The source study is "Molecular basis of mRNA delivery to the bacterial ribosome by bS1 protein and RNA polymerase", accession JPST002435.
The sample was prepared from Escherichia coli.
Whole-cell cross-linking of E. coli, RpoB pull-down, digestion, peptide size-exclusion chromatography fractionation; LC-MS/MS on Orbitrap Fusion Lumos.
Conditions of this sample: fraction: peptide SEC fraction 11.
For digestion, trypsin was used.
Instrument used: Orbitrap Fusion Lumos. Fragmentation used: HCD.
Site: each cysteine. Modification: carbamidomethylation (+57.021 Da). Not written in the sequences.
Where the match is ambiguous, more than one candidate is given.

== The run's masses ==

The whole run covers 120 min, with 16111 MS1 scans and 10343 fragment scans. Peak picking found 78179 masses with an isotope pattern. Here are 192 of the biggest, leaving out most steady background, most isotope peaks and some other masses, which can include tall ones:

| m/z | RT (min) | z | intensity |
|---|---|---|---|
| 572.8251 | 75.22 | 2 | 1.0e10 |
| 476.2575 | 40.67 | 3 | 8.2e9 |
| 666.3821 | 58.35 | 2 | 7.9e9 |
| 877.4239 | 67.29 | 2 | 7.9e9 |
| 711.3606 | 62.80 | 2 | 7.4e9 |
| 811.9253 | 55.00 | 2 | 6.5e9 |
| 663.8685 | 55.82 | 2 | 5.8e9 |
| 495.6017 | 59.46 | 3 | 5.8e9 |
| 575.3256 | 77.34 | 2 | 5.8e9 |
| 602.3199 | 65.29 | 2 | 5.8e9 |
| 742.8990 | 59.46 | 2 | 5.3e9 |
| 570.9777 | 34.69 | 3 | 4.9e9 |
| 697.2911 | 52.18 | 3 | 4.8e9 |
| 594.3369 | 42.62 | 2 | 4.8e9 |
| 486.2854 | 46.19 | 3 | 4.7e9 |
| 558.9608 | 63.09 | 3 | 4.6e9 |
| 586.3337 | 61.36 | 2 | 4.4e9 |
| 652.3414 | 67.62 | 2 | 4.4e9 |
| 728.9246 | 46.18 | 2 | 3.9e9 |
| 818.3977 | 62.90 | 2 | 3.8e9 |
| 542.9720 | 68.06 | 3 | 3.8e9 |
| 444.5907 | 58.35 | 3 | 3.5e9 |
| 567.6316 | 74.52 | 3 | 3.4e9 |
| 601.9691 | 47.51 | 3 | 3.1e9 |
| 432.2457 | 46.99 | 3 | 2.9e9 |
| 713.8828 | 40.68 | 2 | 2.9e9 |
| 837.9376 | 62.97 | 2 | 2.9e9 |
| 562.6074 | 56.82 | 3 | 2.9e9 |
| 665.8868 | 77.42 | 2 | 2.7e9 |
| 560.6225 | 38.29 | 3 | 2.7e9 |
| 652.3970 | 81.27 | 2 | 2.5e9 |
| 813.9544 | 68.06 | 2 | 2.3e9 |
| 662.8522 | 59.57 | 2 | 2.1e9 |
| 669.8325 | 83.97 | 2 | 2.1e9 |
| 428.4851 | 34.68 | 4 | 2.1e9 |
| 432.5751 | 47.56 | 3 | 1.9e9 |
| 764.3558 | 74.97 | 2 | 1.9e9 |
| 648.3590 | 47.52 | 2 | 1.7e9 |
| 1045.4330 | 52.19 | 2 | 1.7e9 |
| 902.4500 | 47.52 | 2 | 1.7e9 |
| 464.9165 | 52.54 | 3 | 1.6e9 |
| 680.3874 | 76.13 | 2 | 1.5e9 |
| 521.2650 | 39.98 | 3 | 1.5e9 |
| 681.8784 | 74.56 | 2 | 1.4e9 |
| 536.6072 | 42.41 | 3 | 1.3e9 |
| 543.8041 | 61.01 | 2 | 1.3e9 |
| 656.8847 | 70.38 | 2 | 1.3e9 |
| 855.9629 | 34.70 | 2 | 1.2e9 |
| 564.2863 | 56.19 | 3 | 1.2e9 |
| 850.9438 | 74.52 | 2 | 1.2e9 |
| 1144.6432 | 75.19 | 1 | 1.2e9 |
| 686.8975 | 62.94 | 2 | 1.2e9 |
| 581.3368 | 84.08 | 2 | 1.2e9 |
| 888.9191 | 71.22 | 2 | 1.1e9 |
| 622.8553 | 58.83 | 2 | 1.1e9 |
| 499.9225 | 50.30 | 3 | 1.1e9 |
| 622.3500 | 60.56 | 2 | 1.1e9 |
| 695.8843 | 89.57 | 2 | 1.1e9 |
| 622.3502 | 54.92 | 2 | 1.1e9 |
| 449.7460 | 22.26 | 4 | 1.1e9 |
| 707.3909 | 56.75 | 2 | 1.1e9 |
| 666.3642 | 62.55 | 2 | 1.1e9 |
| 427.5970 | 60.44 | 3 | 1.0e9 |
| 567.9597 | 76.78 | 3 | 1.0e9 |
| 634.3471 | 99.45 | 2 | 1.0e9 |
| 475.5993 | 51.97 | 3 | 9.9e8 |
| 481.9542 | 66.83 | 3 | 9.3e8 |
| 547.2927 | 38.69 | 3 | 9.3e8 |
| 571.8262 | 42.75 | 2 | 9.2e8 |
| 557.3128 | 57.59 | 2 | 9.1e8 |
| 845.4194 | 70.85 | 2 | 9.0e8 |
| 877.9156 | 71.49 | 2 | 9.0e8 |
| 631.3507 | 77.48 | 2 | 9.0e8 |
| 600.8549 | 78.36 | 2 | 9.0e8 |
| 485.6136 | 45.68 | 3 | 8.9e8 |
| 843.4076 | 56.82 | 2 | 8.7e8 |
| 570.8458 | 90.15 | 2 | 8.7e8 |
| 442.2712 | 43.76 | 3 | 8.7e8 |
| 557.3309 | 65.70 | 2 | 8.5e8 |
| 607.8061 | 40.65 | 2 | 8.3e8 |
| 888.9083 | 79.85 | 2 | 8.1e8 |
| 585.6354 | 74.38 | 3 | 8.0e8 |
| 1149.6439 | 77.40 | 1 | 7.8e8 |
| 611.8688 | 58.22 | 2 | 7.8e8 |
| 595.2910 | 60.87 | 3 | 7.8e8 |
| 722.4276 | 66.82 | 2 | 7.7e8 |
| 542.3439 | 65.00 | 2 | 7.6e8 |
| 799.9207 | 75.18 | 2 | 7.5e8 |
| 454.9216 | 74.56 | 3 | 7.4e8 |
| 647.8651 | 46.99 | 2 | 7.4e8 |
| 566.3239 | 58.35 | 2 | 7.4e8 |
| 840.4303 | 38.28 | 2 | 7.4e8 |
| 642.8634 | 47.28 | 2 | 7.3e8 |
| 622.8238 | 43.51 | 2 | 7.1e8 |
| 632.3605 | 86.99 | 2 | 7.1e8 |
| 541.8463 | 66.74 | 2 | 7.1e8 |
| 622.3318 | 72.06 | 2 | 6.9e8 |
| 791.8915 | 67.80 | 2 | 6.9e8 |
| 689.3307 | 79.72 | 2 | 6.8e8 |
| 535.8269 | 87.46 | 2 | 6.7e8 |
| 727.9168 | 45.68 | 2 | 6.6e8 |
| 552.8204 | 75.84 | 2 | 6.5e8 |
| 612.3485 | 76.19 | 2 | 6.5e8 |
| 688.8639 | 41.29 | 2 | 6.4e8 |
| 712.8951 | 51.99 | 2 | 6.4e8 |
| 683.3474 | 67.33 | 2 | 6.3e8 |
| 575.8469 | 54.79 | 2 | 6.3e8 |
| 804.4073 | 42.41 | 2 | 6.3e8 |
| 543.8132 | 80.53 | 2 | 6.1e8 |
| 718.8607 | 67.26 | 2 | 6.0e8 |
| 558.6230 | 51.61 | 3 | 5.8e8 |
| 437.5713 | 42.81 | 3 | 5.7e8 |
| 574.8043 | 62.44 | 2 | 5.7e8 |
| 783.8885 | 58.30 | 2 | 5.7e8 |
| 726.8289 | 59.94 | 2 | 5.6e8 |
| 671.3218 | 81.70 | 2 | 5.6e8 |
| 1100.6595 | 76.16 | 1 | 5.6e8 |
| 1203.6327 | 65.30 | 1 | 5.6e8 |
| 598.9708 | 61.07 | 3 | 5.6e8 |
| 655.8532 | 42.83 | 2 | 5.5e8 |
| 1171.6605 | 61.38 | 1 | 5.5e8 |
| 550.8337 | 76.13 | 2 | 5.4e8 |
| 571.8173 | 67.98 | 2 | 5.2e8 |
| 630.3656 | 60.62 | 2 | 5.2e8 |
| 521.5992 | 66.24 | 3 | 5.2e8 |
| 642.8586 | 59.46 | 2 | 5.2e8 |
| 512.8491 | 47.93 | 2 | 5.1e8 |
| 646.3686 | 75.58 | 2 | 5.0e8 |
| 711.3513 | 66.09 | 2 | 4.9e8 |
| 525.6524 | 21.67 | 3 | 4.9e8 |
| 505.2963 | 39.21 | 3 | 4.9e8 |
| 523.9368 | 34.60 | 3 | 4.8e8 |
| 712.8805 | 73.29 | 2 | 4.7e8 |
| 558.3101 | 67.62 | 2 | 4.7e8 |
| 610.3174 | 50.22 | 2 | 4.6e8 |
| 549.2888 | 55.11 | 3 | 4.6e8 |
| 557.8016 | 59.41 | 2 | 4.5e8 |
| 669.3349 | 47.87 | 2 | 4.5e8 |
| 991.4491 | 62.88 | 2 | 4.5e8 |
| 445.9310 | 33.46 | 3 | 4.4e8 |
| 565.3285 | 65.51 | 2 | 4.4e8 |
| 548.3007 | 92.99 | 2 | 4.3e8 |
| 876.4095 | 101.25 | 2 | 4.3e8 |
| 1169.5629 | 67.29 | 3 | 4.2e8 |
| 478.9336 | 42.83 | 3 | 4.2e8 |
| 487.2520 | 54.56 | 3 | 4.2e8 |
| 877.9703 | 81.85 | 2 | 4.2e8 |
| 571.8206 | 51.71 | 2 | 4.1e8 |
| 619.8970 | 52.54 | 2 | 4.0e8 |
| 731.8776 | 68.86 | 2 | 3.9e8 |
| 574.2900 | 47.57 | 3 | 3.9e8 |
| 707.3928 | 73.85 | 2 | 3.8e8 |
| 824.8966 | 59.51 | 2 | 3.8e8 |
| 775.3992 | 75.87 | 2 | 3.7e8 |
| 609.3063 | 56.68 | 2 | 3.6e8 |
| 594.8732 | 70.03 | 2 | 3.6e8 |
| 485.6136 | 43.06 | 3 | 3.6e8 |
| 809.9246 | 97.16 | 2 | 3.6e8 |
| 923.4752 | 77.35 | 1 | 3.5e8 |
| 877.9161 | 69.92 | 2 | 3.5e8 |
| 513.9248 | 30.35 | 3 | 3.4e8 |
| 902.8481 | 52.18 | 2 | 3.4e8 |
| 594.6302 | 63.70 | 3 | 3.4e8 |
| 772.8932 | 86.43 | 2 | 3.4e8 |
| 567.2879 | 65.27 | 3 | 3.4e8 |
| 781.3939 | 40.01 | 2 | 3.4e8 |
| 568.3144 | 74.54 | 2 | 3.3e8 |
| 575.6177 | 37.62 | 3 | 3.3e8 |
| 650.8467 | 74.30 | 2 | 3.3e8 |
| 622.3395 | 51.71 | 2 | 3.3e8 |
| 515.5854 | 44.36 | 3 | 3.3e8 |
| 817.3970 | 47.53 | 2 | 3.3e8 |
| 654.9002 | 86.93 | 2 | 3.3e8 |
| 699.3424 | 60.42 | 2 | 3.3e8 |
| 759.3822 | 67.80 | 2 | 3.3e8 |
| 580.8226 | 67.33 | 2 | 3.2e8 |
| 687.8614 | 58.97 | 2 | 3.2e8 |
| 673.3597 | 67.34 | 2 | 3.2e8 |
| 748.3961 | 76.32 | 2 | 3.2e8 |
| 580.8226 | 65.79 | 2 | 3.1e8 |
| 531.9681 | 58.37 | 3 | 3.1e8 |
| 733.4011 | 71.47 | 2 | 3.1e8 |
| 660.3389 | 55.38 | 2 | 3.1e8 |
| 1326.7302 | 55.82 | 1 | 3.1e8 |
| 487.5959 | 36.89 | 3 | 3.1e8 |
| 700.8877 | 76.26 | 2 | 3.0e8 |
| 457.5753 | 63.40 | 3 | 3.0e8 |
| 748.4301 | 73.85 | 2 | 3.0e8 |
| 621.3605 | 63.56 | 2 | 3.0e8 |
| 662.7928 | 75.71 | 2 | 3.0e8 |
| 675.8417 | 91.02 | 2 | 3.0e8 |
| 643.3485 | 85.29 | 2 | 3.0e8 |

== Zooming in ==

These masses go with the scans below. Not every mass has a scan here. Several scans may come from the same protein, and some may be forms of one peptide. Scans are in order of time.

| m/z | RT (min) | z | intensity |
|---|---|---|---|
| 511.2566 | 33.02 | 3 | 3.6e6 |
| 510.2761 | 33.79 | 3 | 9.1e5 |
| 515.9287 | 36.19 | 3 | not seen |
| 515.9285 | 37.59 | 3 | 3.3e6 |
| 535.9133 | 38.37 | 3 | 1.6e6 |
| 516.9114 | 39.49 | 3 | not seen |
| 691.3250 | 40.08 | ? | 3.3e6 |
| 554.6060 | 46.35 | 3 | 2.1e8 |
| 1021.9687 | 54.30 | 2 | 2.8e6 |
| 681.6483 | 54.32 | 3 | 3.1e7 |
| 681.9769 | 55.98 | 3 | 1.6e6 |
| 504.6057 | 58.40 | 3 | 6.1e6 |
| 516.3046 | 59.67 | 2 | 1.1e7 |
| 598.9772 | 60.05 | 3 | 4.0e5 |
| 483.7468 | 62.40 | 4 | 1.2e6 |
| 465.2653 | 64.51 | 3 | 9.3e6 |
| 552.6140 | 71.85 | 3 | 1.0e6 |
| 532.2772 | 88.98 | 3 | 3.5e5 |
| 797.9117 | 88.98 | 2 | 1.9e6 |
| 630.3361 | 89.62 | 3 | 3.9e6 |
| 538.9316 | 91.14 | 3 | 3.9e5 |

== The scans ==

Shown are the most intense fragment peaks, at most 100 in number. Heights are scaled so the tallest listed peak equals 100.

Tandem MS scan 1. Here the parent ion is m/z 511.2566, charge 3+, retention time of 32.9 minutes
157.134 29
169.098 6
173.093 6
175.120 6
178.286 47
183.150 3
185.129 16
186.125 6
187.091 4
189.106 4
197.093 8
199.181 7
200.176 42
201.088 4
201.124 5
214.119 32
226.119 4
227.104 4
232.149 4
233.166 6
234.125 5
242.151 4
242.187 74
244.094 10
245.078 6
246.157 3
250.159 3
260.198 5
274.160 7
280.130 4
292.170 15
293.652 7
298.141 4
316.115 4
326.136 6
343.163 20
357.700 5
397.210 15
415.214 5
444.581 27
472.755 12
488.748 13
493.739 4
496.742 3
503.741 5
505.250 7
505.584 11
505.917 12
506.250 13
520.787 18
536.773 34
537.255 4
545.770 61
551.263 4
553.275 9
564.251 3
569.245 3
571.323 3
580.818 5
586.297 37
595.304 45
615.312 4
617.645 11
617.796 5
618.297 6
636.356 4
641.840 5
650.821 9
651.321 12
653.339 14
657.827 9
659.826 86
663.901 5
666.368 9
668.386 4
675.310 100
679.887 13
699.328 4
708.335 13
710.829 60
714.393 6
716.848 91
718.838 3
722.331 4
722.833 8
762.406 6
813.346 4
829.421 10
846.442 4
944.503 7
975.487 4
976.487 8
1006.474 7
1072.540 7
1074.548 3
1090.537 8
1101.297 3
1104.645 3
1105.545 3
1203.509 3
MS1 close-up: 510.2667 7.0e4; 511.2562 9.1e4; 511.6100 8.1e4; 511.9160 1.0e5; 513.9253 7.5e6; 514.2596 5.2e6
Peptide: VNEVNFDKPENAR
Chance of being right: 0.99
Other possibilities: none
Fragment annotation: 175.120 -> y(1), 186.125 -> a(2), 197.093 -> b(2)-17, 214.119 -> b(2), 246.157 -> y(2), 293.652 -> y(5)(2+), 326.136 -> b(3)-17, 343.163 -> b(3), 357.700 -> y(6)(2+), 415.214 -> y(7)(2+), 488.748 -> y(8)(2+), 505.250 -> prec-18(3+), 505.584 -> prec-17(3+), 505.917 -> prec-17(3+) isotope, 506.250 -> prec-17(3+) 2nd isotope, 537.255 -> y(9)-17(2+), 545.770 -> y(9)(2+), 586.297 -> y(5), 595.304 -> y(10)(2+), 650.821 -> y(11)-18(2+), 651.321 -> y(11)-18(2+) isotope, 659.826 -> y(11)(2+), 708.335 -> y(12)-17(2+), 714.393 -> y(6), 716.848 -> y(12)(2+), 829.421 -> y(7), 976.487 -> y(8), 1090.537 -> y(9)

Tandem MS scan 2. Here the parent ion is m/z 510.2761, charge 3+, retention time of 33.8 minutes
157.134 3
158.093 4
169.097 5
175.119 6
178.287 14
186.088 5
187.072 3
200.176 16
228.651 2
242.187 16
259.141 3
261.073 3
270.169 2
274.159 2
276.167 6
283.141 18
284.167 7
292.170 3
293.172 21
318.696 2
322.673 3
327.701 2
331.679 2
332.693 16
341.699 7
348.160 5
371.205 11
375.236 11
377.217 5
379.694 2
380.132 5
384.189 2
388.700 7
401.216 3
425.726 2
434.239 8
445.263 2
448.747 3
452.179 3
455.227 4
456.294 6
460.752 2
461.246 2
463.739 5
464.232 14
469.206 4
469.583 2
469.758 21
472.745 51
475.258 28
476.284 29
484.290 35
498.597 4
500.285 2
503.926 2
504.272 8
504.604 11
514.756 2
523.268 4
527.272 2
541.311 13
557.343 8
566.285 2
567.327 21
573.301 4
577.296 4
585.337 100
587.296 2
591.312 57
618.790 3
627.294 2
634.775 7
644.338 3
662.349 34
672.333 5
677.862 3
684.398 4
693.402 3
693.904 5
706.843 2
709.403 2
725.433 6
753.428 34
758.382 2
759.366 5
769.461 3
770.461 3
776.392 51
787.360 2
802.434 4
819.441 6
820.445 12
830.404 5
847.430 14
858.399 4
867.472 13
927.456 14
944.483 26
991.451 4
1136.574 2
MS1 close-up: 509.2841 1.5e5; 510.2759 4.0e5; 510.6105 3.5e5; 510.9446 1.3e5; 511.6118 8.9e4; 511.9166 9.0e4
Peptide: RAE[Methyl]ITPANADTVTR
Chance of being right: 0.80
Other possibilities: R[Methyl]AEITPANADTVTR [0.05]
The site of the modification is ambiguous.
Fragment annotation (top candidate): 158.093 -> y(1)-17, 169.097 -> int(PA), 175.119 -> y(1), 186.088 -> int(AN), 187.072 -> int(AD), 259.141 -> y(2)-17, 276.167 -> y(2), 283.141 -> int(PAN), 284.167 -> b(5)-18(2+), 293.172 -> b(5)(2+), 322.673 -> y(6)-18(2+), 331.679 -> y(6)(2+), 332.693 -> b(6)-18(2+), 341.699 -> b(6)(2+), 371.205 -> b(3), 375.236 -> y(3), 377.217 -> b(7)(2+), 379.694 -> y(7)-18(2+), 384.189 -> int(TPAN), 388.700 -> y(7)(2+), 425.726 -> b(8)-17(2+), 434.239 -> b(8)(2+), 456.294 -> a(4), 460.752 -> b(9)-18(2+), 461.246 -> b(9)-17(2+), 463.739 -> y(9)-18(2+), 464.232 -> y(9)-17(2+), 469.206 -> int(PANAD), 469.758 -> b(9)(2+), 472.745 -> y(9)(2+), 476.284 -> y(4), 484.290 -> b(4), 504.272 -> prec-18(3+), 504.604 -> prec-17(3+), 514.756 -> y(10)-17(2+), 523.268 -> y(10)(2+), 527.272 -> b(10)(2+), 557.343 -> a(5), 567.327 -> b(5)-18, 573.301 -> y(5)-18, 585.337 -> b(5), 591.312 -> y(5), 644.338 -> y(6)-18, 662.349 -> y(6), 725.433 -> a(7), 753.428 -> b(7), 758.382 -> y(7)-18, 759.366 -> y(7)-17, 776.392 -> y(7), 830.404 -> y(8)-17, 847.430 -> y(8), 867.472 -> b(8), 927.456 -> y(9)-17, 944.483 -> y(9), 1136.574 -> b(11)-18

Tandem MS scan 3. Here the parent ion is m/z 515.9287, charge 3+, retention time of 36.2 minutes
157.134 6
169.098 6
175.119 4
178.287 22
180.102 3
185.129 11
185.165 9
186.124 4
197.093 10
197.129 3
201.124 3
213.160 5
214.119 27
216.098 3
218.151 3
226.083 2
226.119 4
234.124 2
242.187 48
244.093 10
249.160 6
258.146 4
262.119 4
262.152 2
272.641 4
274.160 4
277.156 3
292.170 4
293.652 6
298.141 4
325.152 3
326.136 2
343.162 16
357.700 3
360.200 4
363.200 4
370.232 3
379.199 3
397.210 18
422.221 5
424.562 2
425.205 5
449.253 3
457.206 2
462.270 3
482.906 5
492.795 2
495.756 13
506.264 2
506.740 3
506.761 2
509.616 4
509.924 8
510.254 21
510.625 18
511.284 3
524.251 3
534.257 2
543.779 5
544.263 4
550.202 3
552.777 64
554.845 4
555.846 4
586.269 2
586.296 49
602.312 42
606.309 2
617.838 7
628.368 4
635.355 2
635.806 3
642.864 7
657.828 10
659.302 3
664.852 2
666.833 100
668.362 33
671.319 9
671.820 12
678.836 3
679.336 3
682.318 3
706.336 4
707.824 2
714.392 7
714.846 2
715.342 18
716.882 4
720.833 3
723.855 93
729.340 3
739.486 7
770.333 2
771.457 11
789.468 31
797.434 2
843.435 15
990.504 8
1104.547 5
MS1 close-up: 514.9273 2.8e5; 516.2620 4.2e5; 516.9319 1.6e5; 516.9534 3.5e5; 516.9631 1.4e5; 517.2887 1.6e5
Peptide: unknown

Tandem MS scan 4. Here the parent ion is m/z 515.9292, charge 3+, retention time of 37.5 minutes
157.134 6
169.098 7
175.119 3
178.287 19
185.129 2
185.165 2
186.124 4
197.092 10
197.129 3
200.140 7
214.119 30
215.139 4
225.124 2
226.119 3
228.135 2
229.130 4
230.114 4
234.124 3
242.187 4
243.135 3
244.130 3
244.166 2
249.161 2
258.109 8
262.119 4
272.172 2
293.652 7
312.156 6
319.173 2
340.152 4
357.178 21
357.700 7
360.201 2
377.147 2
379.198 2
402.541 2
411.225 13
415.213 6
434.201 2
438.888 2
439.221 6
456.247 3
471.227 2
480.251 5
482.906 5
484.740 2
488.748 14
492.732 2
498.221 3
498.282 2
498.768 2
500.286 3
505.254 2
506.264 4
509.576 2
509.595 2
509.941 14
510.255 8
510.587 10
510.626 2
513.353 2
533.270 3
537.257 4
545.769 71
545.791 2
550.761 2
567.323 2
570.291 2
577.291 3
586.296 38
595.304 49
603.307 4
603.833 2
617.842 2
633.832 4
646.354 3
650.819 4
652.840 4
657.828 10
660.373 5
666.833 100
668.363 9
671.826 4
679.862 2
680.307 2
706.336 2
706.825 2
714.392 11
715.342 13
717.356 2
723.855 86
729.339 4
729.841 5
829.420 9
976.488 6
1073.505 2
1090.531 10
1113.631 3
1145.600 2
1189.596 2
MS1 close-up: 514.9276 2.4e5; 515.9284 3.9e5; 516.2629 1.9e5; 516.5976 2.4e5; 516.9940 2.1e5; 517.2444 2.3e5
Against scan 1, the neutral mass is about 14.02 Da heavier. Recurring here: that scan's y(6)(2+), y(7), y(7)(2+), y(8), y(8)(2+), y(9), y(9)(2+) and y(10)(2+). Moved by the same mass, divided by the ion's charge: that scan's b(3) to 357.178, y(11)(2+) to 666.833, y(12)(2+) to 723.855.
Peptide: VNE[Methyl]VNFDKPENAR
Chance of being right: 0.90
Other possibilities: none
Fragment annotation: 175.119 -> y(1), 186.124 -> a(2), 197.092 -> b(2)-17, 214.119 -> b(2), 215.139 -> int(E[Methyl]V-28), 225.124 -> int(E[Methyl]V-18), 229.130 -> y(2)-17, 230.114 -> int(NE[Methyl]-28), 234.124 -> int(NF-28), 243.135 -> int(E[Methyl]V), 244.130 -> int(DK), 258.109 -> int(NE[Methyl]), 262.119 -> int(NF), 293.652 -> y(5)(2+), 340.152 -> b(3)-17, 357.178 -> b(3), 357.700 -> y(6)(2+), 360.201 -> y(3), 377.147 -> int(NFD), 415.213 -> y(7)(2+), 439.221 -> b(4)-17, 456.247 -> b(4), 482.906 -> y(12)(3+), 488.748 -> y(8)(2+), 510.255 -> prec-17(3+), 510.587 -> prec-17(3+) isotope, 537.257 -> y(9)-17(2+), 545.769 -> y(9)(2+), 570.291 -> b(5), 586.296 -> y(5), 595.304 -> y(10)(2+), 650.819 -> b(11)(2+), 657.828 -> y(11)-18(2+), 666.833 -> y(11)(2+), 714.392 -> y(6), 715.342 -> y(12)-17(2+), 717.356 -> b(6), 723.855 -> y(12)(2+), 829.420 -> y(7), 976.488 -> y(8), 1073.505 -> y(9)-17, 1090.531 -> y(9), 1189.596 -> y(10)

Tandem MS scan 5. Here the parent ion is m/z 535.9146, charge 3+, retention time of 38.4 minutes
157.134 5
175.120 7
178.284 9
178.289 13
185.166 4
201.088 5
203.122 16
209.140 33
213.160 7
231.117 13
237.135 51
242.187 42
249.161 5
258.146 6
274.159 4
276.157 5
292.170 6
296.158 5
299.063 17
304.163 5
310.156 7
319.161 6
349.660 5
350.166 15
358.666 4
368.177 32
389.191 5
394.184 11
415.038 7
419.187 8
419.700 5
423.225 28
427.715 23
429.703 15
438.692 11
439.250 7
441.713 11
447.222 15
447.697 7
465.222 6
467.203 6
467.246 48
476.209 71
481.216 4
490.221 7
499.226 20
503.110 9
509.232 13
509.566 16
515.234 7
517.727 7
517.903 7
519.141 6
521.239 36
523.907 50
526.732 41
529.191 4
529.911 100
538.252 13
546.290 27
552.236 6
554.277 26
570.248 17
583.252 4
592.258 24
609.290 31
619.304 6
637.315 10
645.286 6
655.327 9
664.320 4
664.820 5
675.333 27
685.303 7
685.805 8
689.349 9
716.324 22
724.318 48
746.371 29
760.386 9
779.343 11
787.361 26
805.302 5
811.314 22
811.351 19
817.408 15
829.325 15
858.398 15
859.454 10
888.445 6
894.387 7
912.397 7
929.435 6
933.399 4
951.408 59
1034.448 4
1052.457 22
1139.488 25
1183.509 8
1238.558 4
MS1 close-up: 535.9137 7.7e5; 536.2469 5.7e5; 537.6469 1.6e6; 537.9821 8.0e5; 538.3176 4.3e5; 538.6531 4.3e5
Peptide: HVMVSTGT[Dehydrated]SDADFEK
Chance of being right: 0.75
Other possibilities: HVMVST[Dehydrated]GTSDADFEK [0.05]
The site of the modification is ambiguous.
Fragment annotation (top candidate): 203.122 -> int(VM-28), 209.140 -> a(2), 231.117 -> int(VM), 237.135 -> b(2), 258.146 -> y(2)-18, 276.157 -> y(2), 319.161 -> b(6)-18(2+), 350.166 -> b(3)-18, 368.177 -> b(3), 389.191 -> b(8)-18(2+), 423.225 -> y(3), 438.692 -> y(8)-18(2+), 439.250 -> a(4), 441.713 -> b(9)(2+), 447.697 -> y(8)(2+), 467.203 -> y(9)-18(2+), 467.246 -> b(4), 476.209 -> y(9)(2+), 490.221 -> b(10)-18(2+), 499.226 -> b(10)(2+), 517.727 -> y(10)-18(2+), 526.732 -> y(10)(2+), 529.911 -> prec-18(3+), 538.252 -> y(4), 554.277 -> b(5), 570.248 -> y(11)(2+), 583.252 -> b(12)-18(2+), 592.258 -> b(12)(2+), 609.290 -> y(5), 637.315 -> b(6)-18, 655.327 -> b(6), 685.303 -> y(13)(2+), 685.805 -> y(13)(2+) isotope, 724.318 -> y(6), 811.351 -> y(7), 894.387 -> y(8), 933.399 -> y(9)-18, 951.408 -> y(9), 1034.448 -> y(10)-18, 1052.457 -> y(10), 1139.488 -> y(11), 1183.509 -> b(12), 1238.558 -> y(12)

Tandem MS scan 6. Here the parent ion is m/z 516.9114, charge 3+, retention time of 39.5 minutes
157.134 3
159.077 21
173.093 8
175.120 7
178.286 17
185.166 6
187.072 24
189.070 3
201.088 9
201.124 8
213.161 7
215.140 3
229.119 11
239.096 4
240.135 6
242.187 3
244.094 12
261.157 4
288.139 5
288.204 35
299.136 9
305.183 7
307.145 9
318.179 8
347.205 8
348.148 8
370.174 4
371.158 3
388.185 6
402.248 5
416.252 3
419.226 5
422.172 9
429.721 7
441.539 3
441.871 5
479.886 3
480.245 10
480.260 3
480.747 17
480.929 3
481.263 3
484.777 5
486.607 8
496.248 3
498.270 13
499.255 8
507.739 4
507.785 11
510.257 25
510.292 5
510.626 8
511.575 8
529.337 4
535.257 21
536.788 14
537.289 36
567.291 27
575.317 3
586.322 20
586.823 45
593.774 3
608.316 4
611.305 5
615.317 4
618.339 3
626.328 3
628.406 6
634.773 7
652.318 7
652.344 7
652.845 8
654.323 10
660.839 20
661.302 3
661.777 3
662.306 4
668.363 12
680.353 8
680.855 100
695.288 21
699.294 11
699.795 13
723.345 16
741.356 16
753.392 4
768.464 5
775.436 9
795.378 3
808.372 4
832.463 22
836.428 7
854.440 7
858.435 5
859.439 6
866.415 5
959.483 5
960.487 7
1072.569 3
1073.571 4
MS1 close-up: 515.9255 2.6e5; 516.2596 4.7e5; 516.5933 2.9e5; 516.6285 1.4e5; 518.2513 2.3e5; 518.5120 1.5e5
Peptide: EARPTADLCIDCK
Chance of being right: 0.90
Other possibilities: none
Fragment annotation: 173.093 -> a(2), 201.088 -> b(2), 307.145 -> y(2), 348.148 -> y(5)(2+), 422.172 -> y(3), 507.739 -> b(9)(2+), 535.257 -> y(4), 608.316 -> b(6)-18, 626.328 -> b(6), 695.288 -> y(5), 723.345 -> b(7)-18, 741.356 -> b(7), 808.372 -> y(6), 836.428 -> b(8)-18, 854.440 -> b(8)

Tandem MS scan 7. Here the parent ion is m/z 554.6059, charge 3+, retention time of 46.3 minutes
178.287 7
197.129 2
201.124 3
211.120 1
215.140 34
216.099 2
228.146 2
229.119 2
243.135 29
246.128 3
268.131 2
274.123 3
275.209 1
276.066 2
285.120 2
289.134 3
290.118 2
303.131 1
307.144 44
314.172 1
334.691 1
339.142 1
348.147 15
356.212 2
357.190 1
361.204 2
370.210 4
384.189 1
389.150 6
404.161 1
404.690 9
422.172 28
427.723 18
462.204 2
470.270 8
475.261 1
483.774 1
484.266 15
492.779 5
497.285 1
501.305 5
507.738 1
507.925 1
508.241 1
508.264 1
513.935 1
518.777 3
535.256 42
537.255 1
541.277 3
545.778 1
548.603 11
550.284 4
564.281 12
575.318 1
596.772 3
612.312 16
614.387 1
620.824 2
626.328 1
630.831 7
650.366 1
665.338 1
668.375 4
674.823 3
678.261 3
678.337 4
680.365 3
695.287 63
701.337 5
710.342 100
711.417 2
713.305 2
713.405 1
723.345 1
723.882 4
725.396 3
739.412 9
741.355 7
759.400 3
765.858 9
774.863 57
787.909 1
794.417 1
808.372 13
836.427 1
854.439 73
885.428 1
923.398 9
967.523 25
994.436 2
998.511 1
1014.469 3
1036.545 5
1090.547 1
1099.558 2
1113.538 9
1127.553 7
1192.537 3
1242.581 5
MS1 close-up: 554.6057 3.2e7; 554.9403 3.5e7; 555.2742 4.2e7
Compared with scan 6, this peptide measures about 113.08 Da heavier. Recurring here: scan 6's y(2), y(3), y(4), y(5), y(5)(2+) and y(6). Shifted by that mass, divided by the ion's charge: scan 6's b(2) to 314.172 (b(3) here), b(6) to 739.412 (b(7) here), b(7) to 854.439 (b(8) here), b(8) to 967.523 (b(9) here), b(9)(2+) to 564.281 (b(10)(2+) here).
Peptide: LEARPTADLCIDCK
Chance of being right: 0.99
Other possibilities: none
Fragment annotation: 201.124 -> int(DL-28), 215.140 -> a(2), 228.146 -> int(AR), 229.119 -> int(DL), 243.135 -> b(2), 246.128 -> int(LC-28), 268.131 -> y(4)(2+), 274.123 -> int(LC), 276.066 -> int(DC), 289.134 -> y(2)-18, 290.118 -> y(2)-17, 307.144 -> y(2), 314.172 -> b(3), 334.691 -> b(6)(2+), 339.142 -> y(5)-18(2+), 348.147 -> y(5)(2+), 357.190 -> int(EAR), 361.204 -> b(7)-18(2+), 370.210 -> b(7)(2+), 389.150 -> int(DLC), 404.161 -> y(3)-18, 404.690 -> y(6)(2+), 422.172 -> y(3), 427.723 -> b(8)(2+), 462.204 -> y(7)(2+), 470.270 -> b(4), 475.261 -> b(9)-18(2+), 484.266 -> b(9)(2+), 535.256 -> y(4), 548.603 -> prec-18(3+), 564.281 -> b(10)(2+), 596.772 -> y(10)(2+), 612.312 -> b(11)-17(2+), 620.824 -> b(11)(2+), 650.366 -> b(6)-18, 668.375 -> b(6), 674.823 -> y(11)(2+), 678.261 -> y(5)-17, 678.337 -> b(12)(2+), 695.287 -> y(5), 701.337 -> y(12)-18(2+), 710.342 -> y(12)(2+), 711.417 -> a(7), 739.412 -> b(7), 765.858 -> y(13)-18(2+), 774.863 -> y(13)(2+), 808.372 -> y(6), 836.427 -> b(8)-18, 854.439 -> b(8), 923.398 -> y(7), 967.523 -> b(9), 994.436 -> y(8), 1099.558 -> a(10), 1127.553 -> b(10), 1192.537 -> y(10)
Looks chimeric with: SGASVGIDDM[Oxidation]VIPEKK (3+), giving 216.099 -> b(3), 275.209 -> y(2), 303.131 -> b(4), 501.305 -> y(4), 614.387 -> y(5), 1090.547 -> y(9)

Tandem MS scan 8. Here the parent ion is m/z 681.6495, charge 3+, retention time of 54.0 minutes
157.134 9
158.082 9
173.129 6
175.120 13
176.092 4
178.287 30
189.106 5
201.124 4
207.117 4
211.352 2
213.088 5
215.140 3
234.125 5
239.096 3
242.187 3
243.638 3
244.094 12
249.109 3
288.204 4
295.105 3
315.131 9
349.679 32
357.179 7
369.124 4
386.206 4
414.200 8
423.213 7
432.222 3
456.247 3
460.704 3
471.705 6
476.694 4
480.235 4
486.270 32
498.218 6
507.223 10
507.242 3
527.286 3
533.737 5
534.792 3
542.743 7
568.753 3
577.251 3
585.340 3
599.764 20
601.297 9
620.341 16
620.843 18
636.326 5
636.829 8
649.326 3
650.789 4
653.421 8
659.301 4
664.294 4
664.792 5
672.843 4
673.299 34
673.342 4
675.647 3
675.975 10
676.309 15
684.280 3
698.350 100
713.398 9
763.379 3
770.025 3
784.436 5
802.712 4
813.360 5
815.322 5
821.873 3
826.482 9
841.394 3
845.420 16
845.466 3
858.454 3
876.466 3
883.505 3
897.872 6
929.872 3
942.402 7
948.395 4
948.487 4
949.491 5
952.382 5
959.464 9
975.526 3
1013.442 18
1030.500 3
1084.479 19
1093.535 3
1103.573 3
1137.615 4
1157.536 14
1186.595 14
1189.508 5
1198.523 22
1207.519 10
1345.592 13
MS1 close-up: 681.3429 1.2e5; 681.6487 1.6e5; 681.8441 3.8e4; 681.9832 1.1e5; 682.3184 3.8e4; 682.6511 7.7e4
Peptide: TVTHMQDEAANFPDPVDR
Chance of being right: 0.99
Other possibilities: none
Fragment annotation: 173.129 -> a(2), 175.120 -> y(1), 201.124 -> b(2), 213.088 -> int(PD), 243.638 -> y(4)(2+), 244.094 -> int(QD), 349.679 -> y(6)(2+), 423.213 -> y(7)(2+), 471.705 -> b(8)(2+), 480.235 -> y(8)(2+), 486.270 -> y(4), 498.218 -> b(9)-18(2+), 507.223 -> b(9)(2+), 507.242 -> y(9)-17(2+), 533.737 -> b(10)-18(2+), 542.743 -> b(10)(2+), 599.764 -> b(11)(2+), 601.297 -> y(5), 664.294 -> b(12)-18(2+), 664.792 -> b(12)-17(2+), 673.299 -> b(12)(2+), 675.647 -> prec-18(3+), 675.975 -> prec-17(3+), 676.309 -> prec-17(3+) isotope, 698.350 -> y(6), 813.360 -> b(7), 845.420 -> y(7), 942.402 -> b(8), 959.464 -> y(8), 1013.442 -> b(9), 1030.500 -> y(9), 1084.479 -> b(10), 1198.523 -> b(11), 1345.592 -> b(12)

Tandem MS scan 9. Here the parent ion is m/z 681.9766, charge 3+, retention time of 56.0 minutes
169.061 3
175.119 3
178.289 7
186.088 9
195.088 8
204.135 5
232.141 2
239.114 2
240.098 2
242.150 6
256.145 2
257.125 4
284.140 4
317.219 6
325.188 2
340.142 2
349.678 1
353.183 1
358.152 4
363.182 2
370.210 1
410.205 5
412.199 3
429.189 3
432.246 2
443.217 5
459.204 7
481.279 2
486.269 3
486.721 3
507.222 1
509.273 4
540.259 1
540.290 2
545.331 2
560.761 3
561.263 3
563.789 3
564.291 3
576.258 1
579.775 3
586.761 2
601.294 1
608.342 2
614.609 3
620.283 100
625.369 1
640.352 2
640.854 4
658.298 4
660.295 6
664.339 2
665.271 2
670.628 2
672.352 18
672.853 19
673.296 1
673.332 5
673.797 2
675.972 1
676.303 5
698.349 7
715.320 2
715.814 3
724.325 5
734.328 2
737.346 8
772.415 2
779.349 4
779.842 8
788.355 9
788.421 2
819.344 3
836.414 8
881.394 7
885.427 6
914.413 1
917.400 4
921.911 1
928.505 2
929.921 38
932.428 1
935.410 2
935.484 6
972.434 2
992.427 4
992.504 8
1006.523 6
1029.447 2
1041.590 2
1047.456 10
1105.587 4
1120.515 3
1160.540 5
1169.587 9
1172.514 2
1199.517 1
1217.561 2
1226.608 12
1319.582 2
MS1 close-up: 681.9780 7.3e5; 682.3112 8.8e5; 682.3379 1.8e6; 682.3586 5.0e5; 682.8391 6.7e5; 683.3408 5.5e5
Peptide: unknown

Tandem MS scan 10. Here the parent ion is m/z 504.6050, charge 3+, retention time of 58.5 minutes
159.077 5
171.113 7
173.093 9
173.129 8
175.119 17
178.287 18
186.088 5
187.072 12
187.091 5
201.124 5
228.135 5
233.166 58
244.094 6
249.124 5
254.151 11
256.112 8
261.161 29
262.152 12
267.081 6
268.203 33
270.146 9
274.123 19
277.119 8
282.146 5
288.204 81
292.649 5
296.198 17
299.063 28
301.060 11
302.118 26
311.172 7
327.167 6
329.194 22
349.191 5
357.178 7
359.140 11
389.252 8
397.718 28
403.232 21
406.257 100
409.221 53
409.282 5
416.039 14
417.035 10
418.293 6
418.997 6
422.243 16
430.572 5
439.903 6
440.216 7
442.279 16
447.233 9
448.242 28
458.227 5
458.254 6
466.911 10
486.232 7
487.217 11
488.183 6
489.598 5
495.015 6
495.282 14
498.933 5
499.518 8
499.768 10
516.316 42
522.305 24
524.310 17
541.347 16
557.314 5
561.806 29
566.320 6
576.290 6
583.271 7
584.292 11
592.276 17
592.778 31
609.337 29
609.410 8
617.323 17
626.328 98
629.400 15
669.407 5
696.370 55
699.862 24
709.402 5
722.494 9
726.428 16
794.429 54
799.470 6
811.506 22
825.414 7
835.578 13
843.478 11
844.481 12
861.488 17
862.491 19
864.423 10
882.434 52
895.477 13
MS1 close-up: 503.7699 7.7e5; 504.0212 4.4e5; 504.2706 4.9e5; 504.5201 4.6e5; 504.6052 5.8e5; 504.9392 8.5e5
Peptide: LFENLTPLHANSR
Chance of being right: 0.99
Other possibilities: none
Fragment annotation: 175.119 -> y(1), 233.166 -> a(2), 261.161 -> b(2), 262.152 -> y(2), 292.649 -> y(5)(2+), 349.191 -> y(6)(2+), 357.178 -> int(ENL), 397.718 -> y(7)(2+), 447.233 -> y(4), 448.242 -> y(8)(2+), 458.227 -> int(ENLT), 466.911 -> y(12)(3+), 486.232 -> b(4)-18, 487.217 -> b(4)-17, 498.933 -> prec-17(3+), 561.806 -> y(10)(2+), 584.292 -> y(5), 626.328 -> y(11)(2+), 699.862 -> y(12)(2+), 794.429 -> y(7), 895.477 -> y(8)

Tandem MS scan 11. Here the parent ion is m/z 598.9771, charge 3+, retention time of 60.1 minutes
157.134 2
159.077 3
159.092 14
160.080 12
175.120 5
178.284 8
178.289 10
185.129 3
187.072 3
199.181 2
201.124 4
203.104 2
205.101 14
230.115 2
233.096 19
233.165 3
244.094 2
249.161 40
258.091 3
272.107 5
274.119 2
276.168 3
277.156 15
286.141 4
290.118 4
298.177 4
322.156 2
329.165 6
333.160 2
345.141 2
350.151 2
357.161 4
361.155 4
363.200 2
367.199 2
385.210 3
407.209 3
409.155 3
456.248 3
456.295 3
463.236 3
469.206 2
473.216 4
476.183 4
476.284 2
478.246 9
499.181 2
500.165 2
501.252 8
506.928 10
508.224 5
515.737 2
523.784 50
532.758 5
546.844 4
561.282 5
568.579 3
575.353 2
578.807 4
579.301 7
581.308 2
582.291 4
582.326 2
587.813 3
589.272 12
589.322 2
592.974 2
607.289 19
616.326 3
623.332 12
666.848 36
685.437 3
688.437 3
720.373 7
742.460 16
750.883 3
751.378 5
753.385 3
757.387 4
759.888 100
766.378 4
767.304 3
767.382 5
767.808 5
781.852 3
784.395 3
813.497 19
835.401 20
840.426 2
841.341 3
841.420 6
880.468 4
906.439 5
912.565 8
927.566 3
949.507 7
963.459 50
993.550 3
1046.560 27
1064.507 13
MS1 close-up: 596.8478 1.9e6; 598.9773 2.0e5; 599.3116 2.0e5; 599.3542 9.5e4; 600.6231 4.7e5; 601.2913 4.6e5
Peptide: LYWSAQPPVHCPLAR
Chance of being right: 0.99
Other possibilities: none
Fragment annotation: 157.134 -> int(LA-28), 159.077 -> int(SA), 159.092 -> immonium W, 175.120 -> y(1), 185.129 -> int(LA), 249.161 -> a(2), 258.091 -> int(CP), 274.119 -> int(WS), 277.156 -> b(2), 322.156 -> int(YW-28), 350.151 -> int(YW), 456.295 -> y(4), 463.236 -> b(3), 473.216 -> int(WSAQ), 506.928 -> y(13)(3+), 508.224 -> int(YWSA), 523.784 -> y(9)(2+), 561.282 -> y(14)(3+), 579.301 -> y(10)-17(2+), 587.813 -> y(10)(2+), 592.974 -> prec-18(3+), 616.326 -> y(5), 623.332 -> y(11)(2+), 666.848 -> y(12)(2+), 750.883 -> y(13)-18(2+), 751.378 -> y(13)-17(2+), 753.385 -> y(6), 759.888 -> y(13)(2+), 766.378 -> b(13)-18(2+), 841.420 -> y(14)(2+), 949.507 -> y(8), 1046.560 -> y(9)

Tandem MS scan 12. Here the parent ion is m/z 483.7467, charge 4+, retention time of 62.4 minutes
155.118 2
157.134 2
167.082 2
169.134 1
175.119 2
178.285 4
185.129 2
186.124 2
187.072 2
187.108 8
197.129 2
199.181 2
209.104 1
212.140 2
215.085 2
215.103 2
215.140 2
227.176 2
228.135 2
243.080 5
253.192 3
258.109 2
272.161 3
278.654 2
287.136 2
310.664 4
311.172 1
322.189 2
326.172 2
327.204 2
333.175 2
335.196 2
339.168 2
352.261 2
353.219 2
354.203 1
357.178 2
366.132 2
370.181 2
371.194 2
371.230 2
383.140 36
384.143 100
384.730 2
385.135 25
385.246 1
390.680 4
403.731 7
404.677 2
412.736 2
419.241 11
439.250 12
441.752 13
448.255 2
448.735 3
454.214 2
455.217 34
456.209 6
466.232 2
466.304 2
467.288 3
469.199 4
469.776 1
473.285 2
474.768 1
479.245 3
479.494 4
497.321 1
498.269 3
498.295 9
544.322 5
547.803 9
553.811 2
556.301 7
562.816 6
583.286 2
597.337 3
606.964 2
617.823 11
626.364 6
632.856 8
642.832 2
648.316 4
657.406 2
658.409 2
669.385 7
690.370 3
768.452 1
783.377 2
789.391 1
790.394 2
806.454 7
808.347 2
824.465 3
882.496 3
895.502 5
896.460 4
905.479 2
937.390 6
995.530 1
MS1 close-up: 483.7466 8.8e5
Peptide: LAHYYCEINVLHPFR
Chance of being right: 0.99
Other possibilities: none
Fragment annotation: 157.134 -> a(2), 175.119 -> y(1), 185.129 -> b(2), 278.654 -> y(4)(2+), 322.189 -> b(3), 327.204 -> int(INV), 335.196 -> y(5)(2+), 339.168 -> int(EIN-18), 357.178 -> int(EIN), 384.730 -> y(6)(2+), 404.677 -> b(6)(2+), 419.241 -> y(3), 441.752 -> y(7)(2+), 469.199 -> b(7)(2+), 479.245 -> prec-18(4+), 479.494 -> prec-17(4+), 498.295 -> y(8)(2+), 553.811 -> y(9)-18(2+), 556.301 -> y(4), 562.816 -> y(9)(2+), 583.286 -> y(13)(3+), 606.964 -> y(14)(3+), 642.832 -> y(10)(2+), 648.316 -> b(5), 669.385 -> y(5), 768.452 -> y(6), 808.347 -> b(6), 882.496 -> y(7), 937.390 -> b(7)

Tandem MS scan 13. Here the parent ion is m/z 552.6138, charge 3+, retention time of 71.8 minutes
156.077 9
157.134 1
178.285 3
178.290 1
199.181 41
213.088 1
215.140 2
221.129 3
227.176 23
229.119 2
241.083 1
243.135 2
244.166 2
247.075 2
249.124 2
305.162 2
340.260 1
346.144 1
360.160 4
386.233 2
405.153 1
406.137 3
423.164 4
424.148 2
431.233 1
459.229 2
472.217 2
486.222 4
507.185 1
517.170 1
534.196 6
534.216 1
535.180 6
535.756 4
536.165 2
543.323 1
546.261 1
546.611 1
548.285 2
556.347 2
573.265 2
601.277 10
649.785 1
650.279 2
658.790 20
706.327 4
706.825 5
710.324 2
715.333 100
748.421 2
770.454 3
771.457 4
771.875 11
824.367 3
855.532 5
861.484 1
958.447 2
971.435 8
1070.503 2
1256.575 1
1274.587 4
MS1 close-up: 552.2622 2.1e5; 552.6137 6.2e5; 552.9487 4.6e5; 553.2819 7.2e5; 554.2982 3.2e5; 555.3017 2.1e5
Peptide: IILDMVFNHTSTQH
Chance of being right: 0.99
Other possibilities: none
Fragment annotation: 156.077 -> y(1), 199.181 -> a(2), 227.176 -> b(2), 229.119 -> int(LD), 247.075 -> int(DM), 340.260 -> b(3), 346.144 -> int(DMV), 360.160 -> int(LDM), 459.229 -> int(LDMV), 472.217 -> y(4), 486.222 -> y(8)(2+), 535.756 -> y(9)(2+), 546.611 -> prec-18(3+), 573.265 -> y(5), 601.277 -> y(10)(2+), 649.785 -> y(11)-18(2+), 650.279 -> y(11)-17(2+), 658.790 -> y(11)(2+), 706.327 -> y(12)-18(2+), 706.825 -> y(12)-17(2+), 710.324 -> y(6), 715.333 -> y(12)(2+), 771.875 -> y(13)(2+), 824.367 -> y(7), 971.435 -> y(8), 1070.503 -> y(9)

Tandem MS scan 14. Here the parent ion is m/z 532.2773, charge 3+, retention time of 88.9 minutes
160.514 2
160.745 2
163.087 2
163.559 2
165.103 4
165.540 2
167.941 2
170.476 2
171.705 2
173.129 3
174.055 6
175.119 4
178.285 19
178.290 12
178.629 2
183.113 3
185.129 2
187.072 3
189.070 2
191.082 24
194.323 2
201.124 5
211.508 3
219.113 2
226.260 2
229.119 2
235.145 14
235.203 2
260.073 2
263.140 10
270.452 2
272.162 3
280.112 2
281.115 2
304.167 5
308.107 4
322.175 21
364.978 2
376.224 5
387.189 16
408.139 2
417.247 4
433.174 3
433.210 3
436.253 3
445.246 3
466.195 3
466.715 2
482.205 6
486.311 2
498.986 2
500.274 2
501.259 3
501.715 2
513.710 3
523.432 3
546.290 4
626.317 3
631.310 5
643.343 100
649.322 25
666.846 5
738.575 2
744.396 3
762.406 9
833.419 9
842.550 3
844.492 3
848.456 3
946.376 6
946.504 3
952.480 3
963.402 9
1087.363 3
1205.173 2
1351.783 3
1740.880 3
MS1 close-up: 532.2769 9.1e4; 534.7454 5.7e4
Peptide: YVLSADIW[Trp->Kynurenin]PELER
Chance of being right: 0.90
Other possibilities: none
Fragment annotation: 173.129 -> int(LS-28), 175.119 -> y(1), 183.113 -> int(LS-18), 187.072 -> int(AD), 201.124 -> int(LS), 229.119 -> int(DI), 235.145 -> a(2), 263.140 -> b(2), 272.162 -> int(LSA), 304.167 -> y(2), 322.175 -> y(5)(2+), 376.224 -> b(3), 387.189 -> int(LSAD), 417.247 -> y(3), 445.246 -> b(4)-18, 546.290 -> y(4), 626.317 -> y(5)-17, 631.310 -> b(6)-18, 643.343 -> y(5), 649.322 -> b(6), 666.846 -> y(11)(2+), 744.396 -> b(7)-18, 762.406 -> b(7), 833.419 -> y(6), 946.504 -> y(7), 952.480 -> b(8)

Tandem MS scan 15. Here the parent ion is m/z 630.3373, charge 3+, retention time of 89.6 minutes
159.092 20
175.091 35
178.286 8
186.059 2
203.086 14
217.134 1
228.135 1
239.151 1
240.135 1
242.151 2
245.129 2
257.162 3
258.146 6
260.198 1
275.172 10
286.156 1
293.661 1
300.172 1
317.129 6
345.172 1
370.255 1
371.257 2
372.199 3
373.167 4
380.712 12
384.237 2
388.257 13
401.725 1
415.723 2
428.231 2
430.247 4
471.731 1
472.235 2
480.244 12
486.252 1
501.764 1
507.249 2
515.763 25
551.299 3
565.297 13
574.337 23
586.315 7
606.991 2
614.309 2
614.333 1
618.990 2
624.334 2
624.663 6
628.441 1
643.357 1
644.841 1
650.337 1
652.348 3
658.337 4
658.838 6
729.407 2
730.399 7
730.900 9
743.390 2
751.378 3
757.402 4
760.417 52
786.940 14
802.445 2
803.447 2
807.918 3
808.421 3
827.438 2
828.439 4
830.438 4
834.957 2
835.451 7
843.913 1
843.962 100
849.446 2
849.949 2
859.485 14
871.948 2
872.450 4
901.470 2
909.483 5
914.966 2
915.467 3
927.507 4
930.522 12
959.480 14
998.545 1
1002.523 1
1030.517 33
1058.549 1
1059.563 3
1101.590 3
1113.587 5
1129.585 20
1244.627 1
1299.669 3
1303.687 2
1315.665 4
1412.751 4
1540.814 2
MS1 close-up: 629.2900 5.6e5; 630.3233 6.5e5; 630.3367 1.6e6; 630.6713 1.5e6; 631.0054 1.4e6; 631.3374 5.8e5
Peptide: AMNLRPFEAVWWLQK
Chance of being right: 0.99
Other possibilities: none
Fragment annotation: 159.092 -> immonium W, 175.091 -> a(2), 203.086 -> b(2), 217.134 -> int(PF-28), 228.135 -> int(NL), 242.151 -> int(LQ), 245.129 -> int(PF), 257.162 -> y(2)-18, 258.146 -> y(2)-17, 275.172 -> y(2), 286.156 -> int(VW), 293.661 -> b(5)(2+), 300.172 -> int(WL), 317.129 -> b(3), 345.172 -> int(WW-28), 372.199 -> y(5)-17(2+), 373.167 -> int(WW), 380.712 -> y(5)(2+), 384.237 -> int(NLR), 388.257 -> y(3), 415.723 -> b(7)(2+), 428.231 -> int(WLQ), 430.247 -> y(6)(2+), 471.731 -> b(8)-17(2+), 472.235 -> int(VWW), 480.244 -> b(8)(2+), 486.252 -> int(WWL), 507.249 -> b(9)-17(2+), 515.763 -> b(9)(2+), 565.297 -> b(10)(2+), 574.337 -> y(4), 586.315 -> b(5), 614.309 -> int(WWLQ), 624.334 -> prec-18(3+), 624.663 -> prec-17(3+), 652.348 -> y(10)(2+), 658.337 -> b(11)(2+), 658.838 -> b(11)(2+) isotope, 730.399 -> y(11)(2+), 730.900 -> y(11)(2+) isotope, 743.390 -> y(5)-17, 751.378 -> b(12)(2+), 760.417 -> y(5), 786.940 -> y(12)(2+), 802.445 -> a(7), 807.918 -> b(13)(2+), 808.421 -> b(13)(2+) isotope, 830.438 -> b(7), 834.957 -> y(13)-18(2+), 835.451 -> y(13)-17(2+), 843.962 -> y(13)(2+), 859.485 -> y(6), 871.948 -> b(14)(2+), 872.450 -> b(14)(2+) isotope, 909.483 -> y(14)(2+), 930.522 -> y(7), 959.480 -> b(8), 1002.523 -> a(9), 1030.517 -> b(9), 1059.563 -> y(8), 1101.590 -> a(10), 1129.585 -> b(10), 1303.687 -> y(10), 1315.665 -> b(11)

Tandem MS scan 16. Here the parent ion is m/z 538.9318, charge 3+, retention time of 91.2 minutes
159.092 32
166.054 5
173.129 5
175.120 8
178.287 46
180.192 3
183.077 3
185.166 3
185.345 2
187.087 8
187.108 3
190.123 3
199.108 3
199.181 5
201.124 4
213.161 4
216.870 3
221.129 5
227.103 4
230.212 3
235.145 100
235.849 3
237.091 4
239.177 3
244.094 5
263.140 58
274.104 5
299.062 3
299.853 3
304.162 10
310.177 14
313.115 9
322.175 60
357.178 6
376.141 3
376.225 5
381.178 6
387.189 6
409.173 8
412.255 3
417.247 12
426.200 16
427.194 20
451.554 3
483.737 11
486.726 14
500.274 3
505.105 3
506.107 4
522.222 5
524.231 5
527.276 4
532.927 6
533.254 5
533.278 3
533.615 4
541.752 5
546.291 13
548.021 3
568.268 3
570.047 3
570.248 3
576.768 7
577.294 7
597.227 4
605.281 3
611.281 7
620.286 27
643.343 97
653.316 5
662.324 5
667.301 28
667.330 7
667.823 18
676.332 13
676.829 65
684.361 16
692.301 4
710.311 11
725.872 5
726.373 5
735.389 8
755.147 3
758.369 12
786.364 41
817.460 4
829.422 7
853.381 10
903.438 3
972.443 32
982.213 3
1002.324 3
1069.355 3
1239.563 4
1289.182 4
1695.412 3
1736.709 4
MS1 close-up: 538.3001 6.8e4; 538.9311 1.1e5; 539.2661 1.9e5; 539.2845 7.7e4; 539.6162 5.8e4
Against scan 14, the neutral mass is about 19.96 Da heavier. Recurring here: that scan's b(2), b(3), y(1), y(2), y(3), y(4), y(5) and y(5)(2+). Shifted by that mass, divided by the ion's charge: scan 14's b(8) to 972.443, y(11)(2+) to 676.829.
Peptide: YVLSADIWPELER plus an aluminium ion in place of three protons (+23.958 Da), site not determined
Chance of being right: 0.90
Other possibilities: none
Fragment annotation: 159.092 -> immonium W, 173.129 -> int(LS-28), 175.120 -> y(1), 185.166 -> int(VL-28), 199.108 -> int(PE-28), 201.124 -> int(LS), 213.161 -> int(VL), 227.103 -> int(PE), 235.145 -> a(2), 263.140 -> b(2), 304.162 -> y(2), 322.175 -> y(5)(2+), 376.225 -> b(3), 417.247 -> y(3), 451.554 -> y(11)(3+), 532.927 -> prec-18(3+), 533.254 -> prec-17(3+), 546.291 -> y(4), 576.768 -> y(9)(2+), 611.281 -> y(10)-18(2+), 620.286 -> y(10)(2+), 643.343 -> y(5), 667.823 -> y(11)-18(2+), 676.829 -> y(11)(2+), 758.369 -> a(7), 786.364 -> b(7), 829.422 -> y(6), 972.443 -> b(8), 1239.563 -> y(10)

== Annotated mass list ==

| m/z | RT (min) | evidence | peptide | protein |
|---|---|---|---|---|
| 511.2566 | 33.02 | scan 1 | VNEVNFDKPENAR | rho |
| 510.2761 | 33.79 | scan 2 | RAE[Methyl]ITPANADTVTR (site uncertain) | dapD |
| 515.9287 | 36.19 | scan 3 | unknown | - |
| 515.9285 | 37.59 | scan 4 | VNE[Methyl]VNFDKPENAR | rho |
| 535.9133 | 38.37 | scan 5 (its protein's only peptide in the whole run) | HVMVSTGT[Dehydrated]SDADFEK (site uncertain) | guaC (rests on one peptide) |
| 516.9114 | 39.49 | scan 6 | EARPTADLCIDCK | dksA |
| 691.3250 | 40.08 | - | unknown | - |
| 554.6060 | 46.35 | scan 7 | LEARPTADLCIDCK | dksA |
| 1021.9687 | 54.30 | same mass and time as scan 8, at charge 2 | TVTHMQDEAANFPDPVDR | dksA |
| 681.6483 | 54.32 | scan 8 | TVTHMQDEAANFPDPVDR | dksA |
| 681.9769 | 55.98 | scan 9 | unknown | - |
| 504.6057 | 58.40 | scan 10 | LFENLTPLHANSR | rho |
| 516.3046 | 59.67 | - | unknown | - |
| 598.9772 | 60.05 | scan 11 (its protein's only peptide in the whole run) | LYWSAQPPVHCPLAR | mdoD (rests on one peptide) |
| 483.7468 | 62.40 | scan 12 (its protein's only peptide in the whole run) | LAHYYCEINVLHPFR | fic (rests on one peptide) |
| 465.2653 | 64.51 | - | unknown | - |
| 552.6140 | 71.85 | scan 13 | IILDMVFNHTSTQH | treC |
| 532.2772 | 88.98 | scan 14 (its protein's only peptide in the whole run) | YVLSADIW[Trp->Kynurenin]PELER | galF (rests on one peptide) |
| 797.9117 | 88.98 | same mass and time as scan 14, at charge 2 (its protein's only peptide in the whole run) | YVLSADIW[Trp->Kynurenin]PELER | galF (rests on one peptide) |
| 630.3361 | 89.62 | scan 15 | AMNLRPFEAVWWLQK | treC |
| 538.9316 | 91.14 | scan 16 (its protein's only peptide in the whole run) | YVLSADIWPELER with an aluminium ion in place of three protons (+23.958 Da) (unlocalised) | galF (rests on one peptide) |

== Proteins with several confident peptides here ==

- Scans 1, 4 and 10: 2 peptides of Transcription termination factor Rho (rho, P0AG32). These scans cover residues 116-128 and 132-144 of its 419 residues.
- Scans 6, 7 and 8: 3 peptides of RNA polymerase-binding transcription factor DksA (dksA, P0ABS3). These scans cover residues 58-75 and 126-139 of its 151 residues.
- Scans 13 and 15: 2 peptides of Trehalose-6-phosphate hydrolase (treC, P28904). These scans cover residues 97-110 and 537-551 of its 551 residues.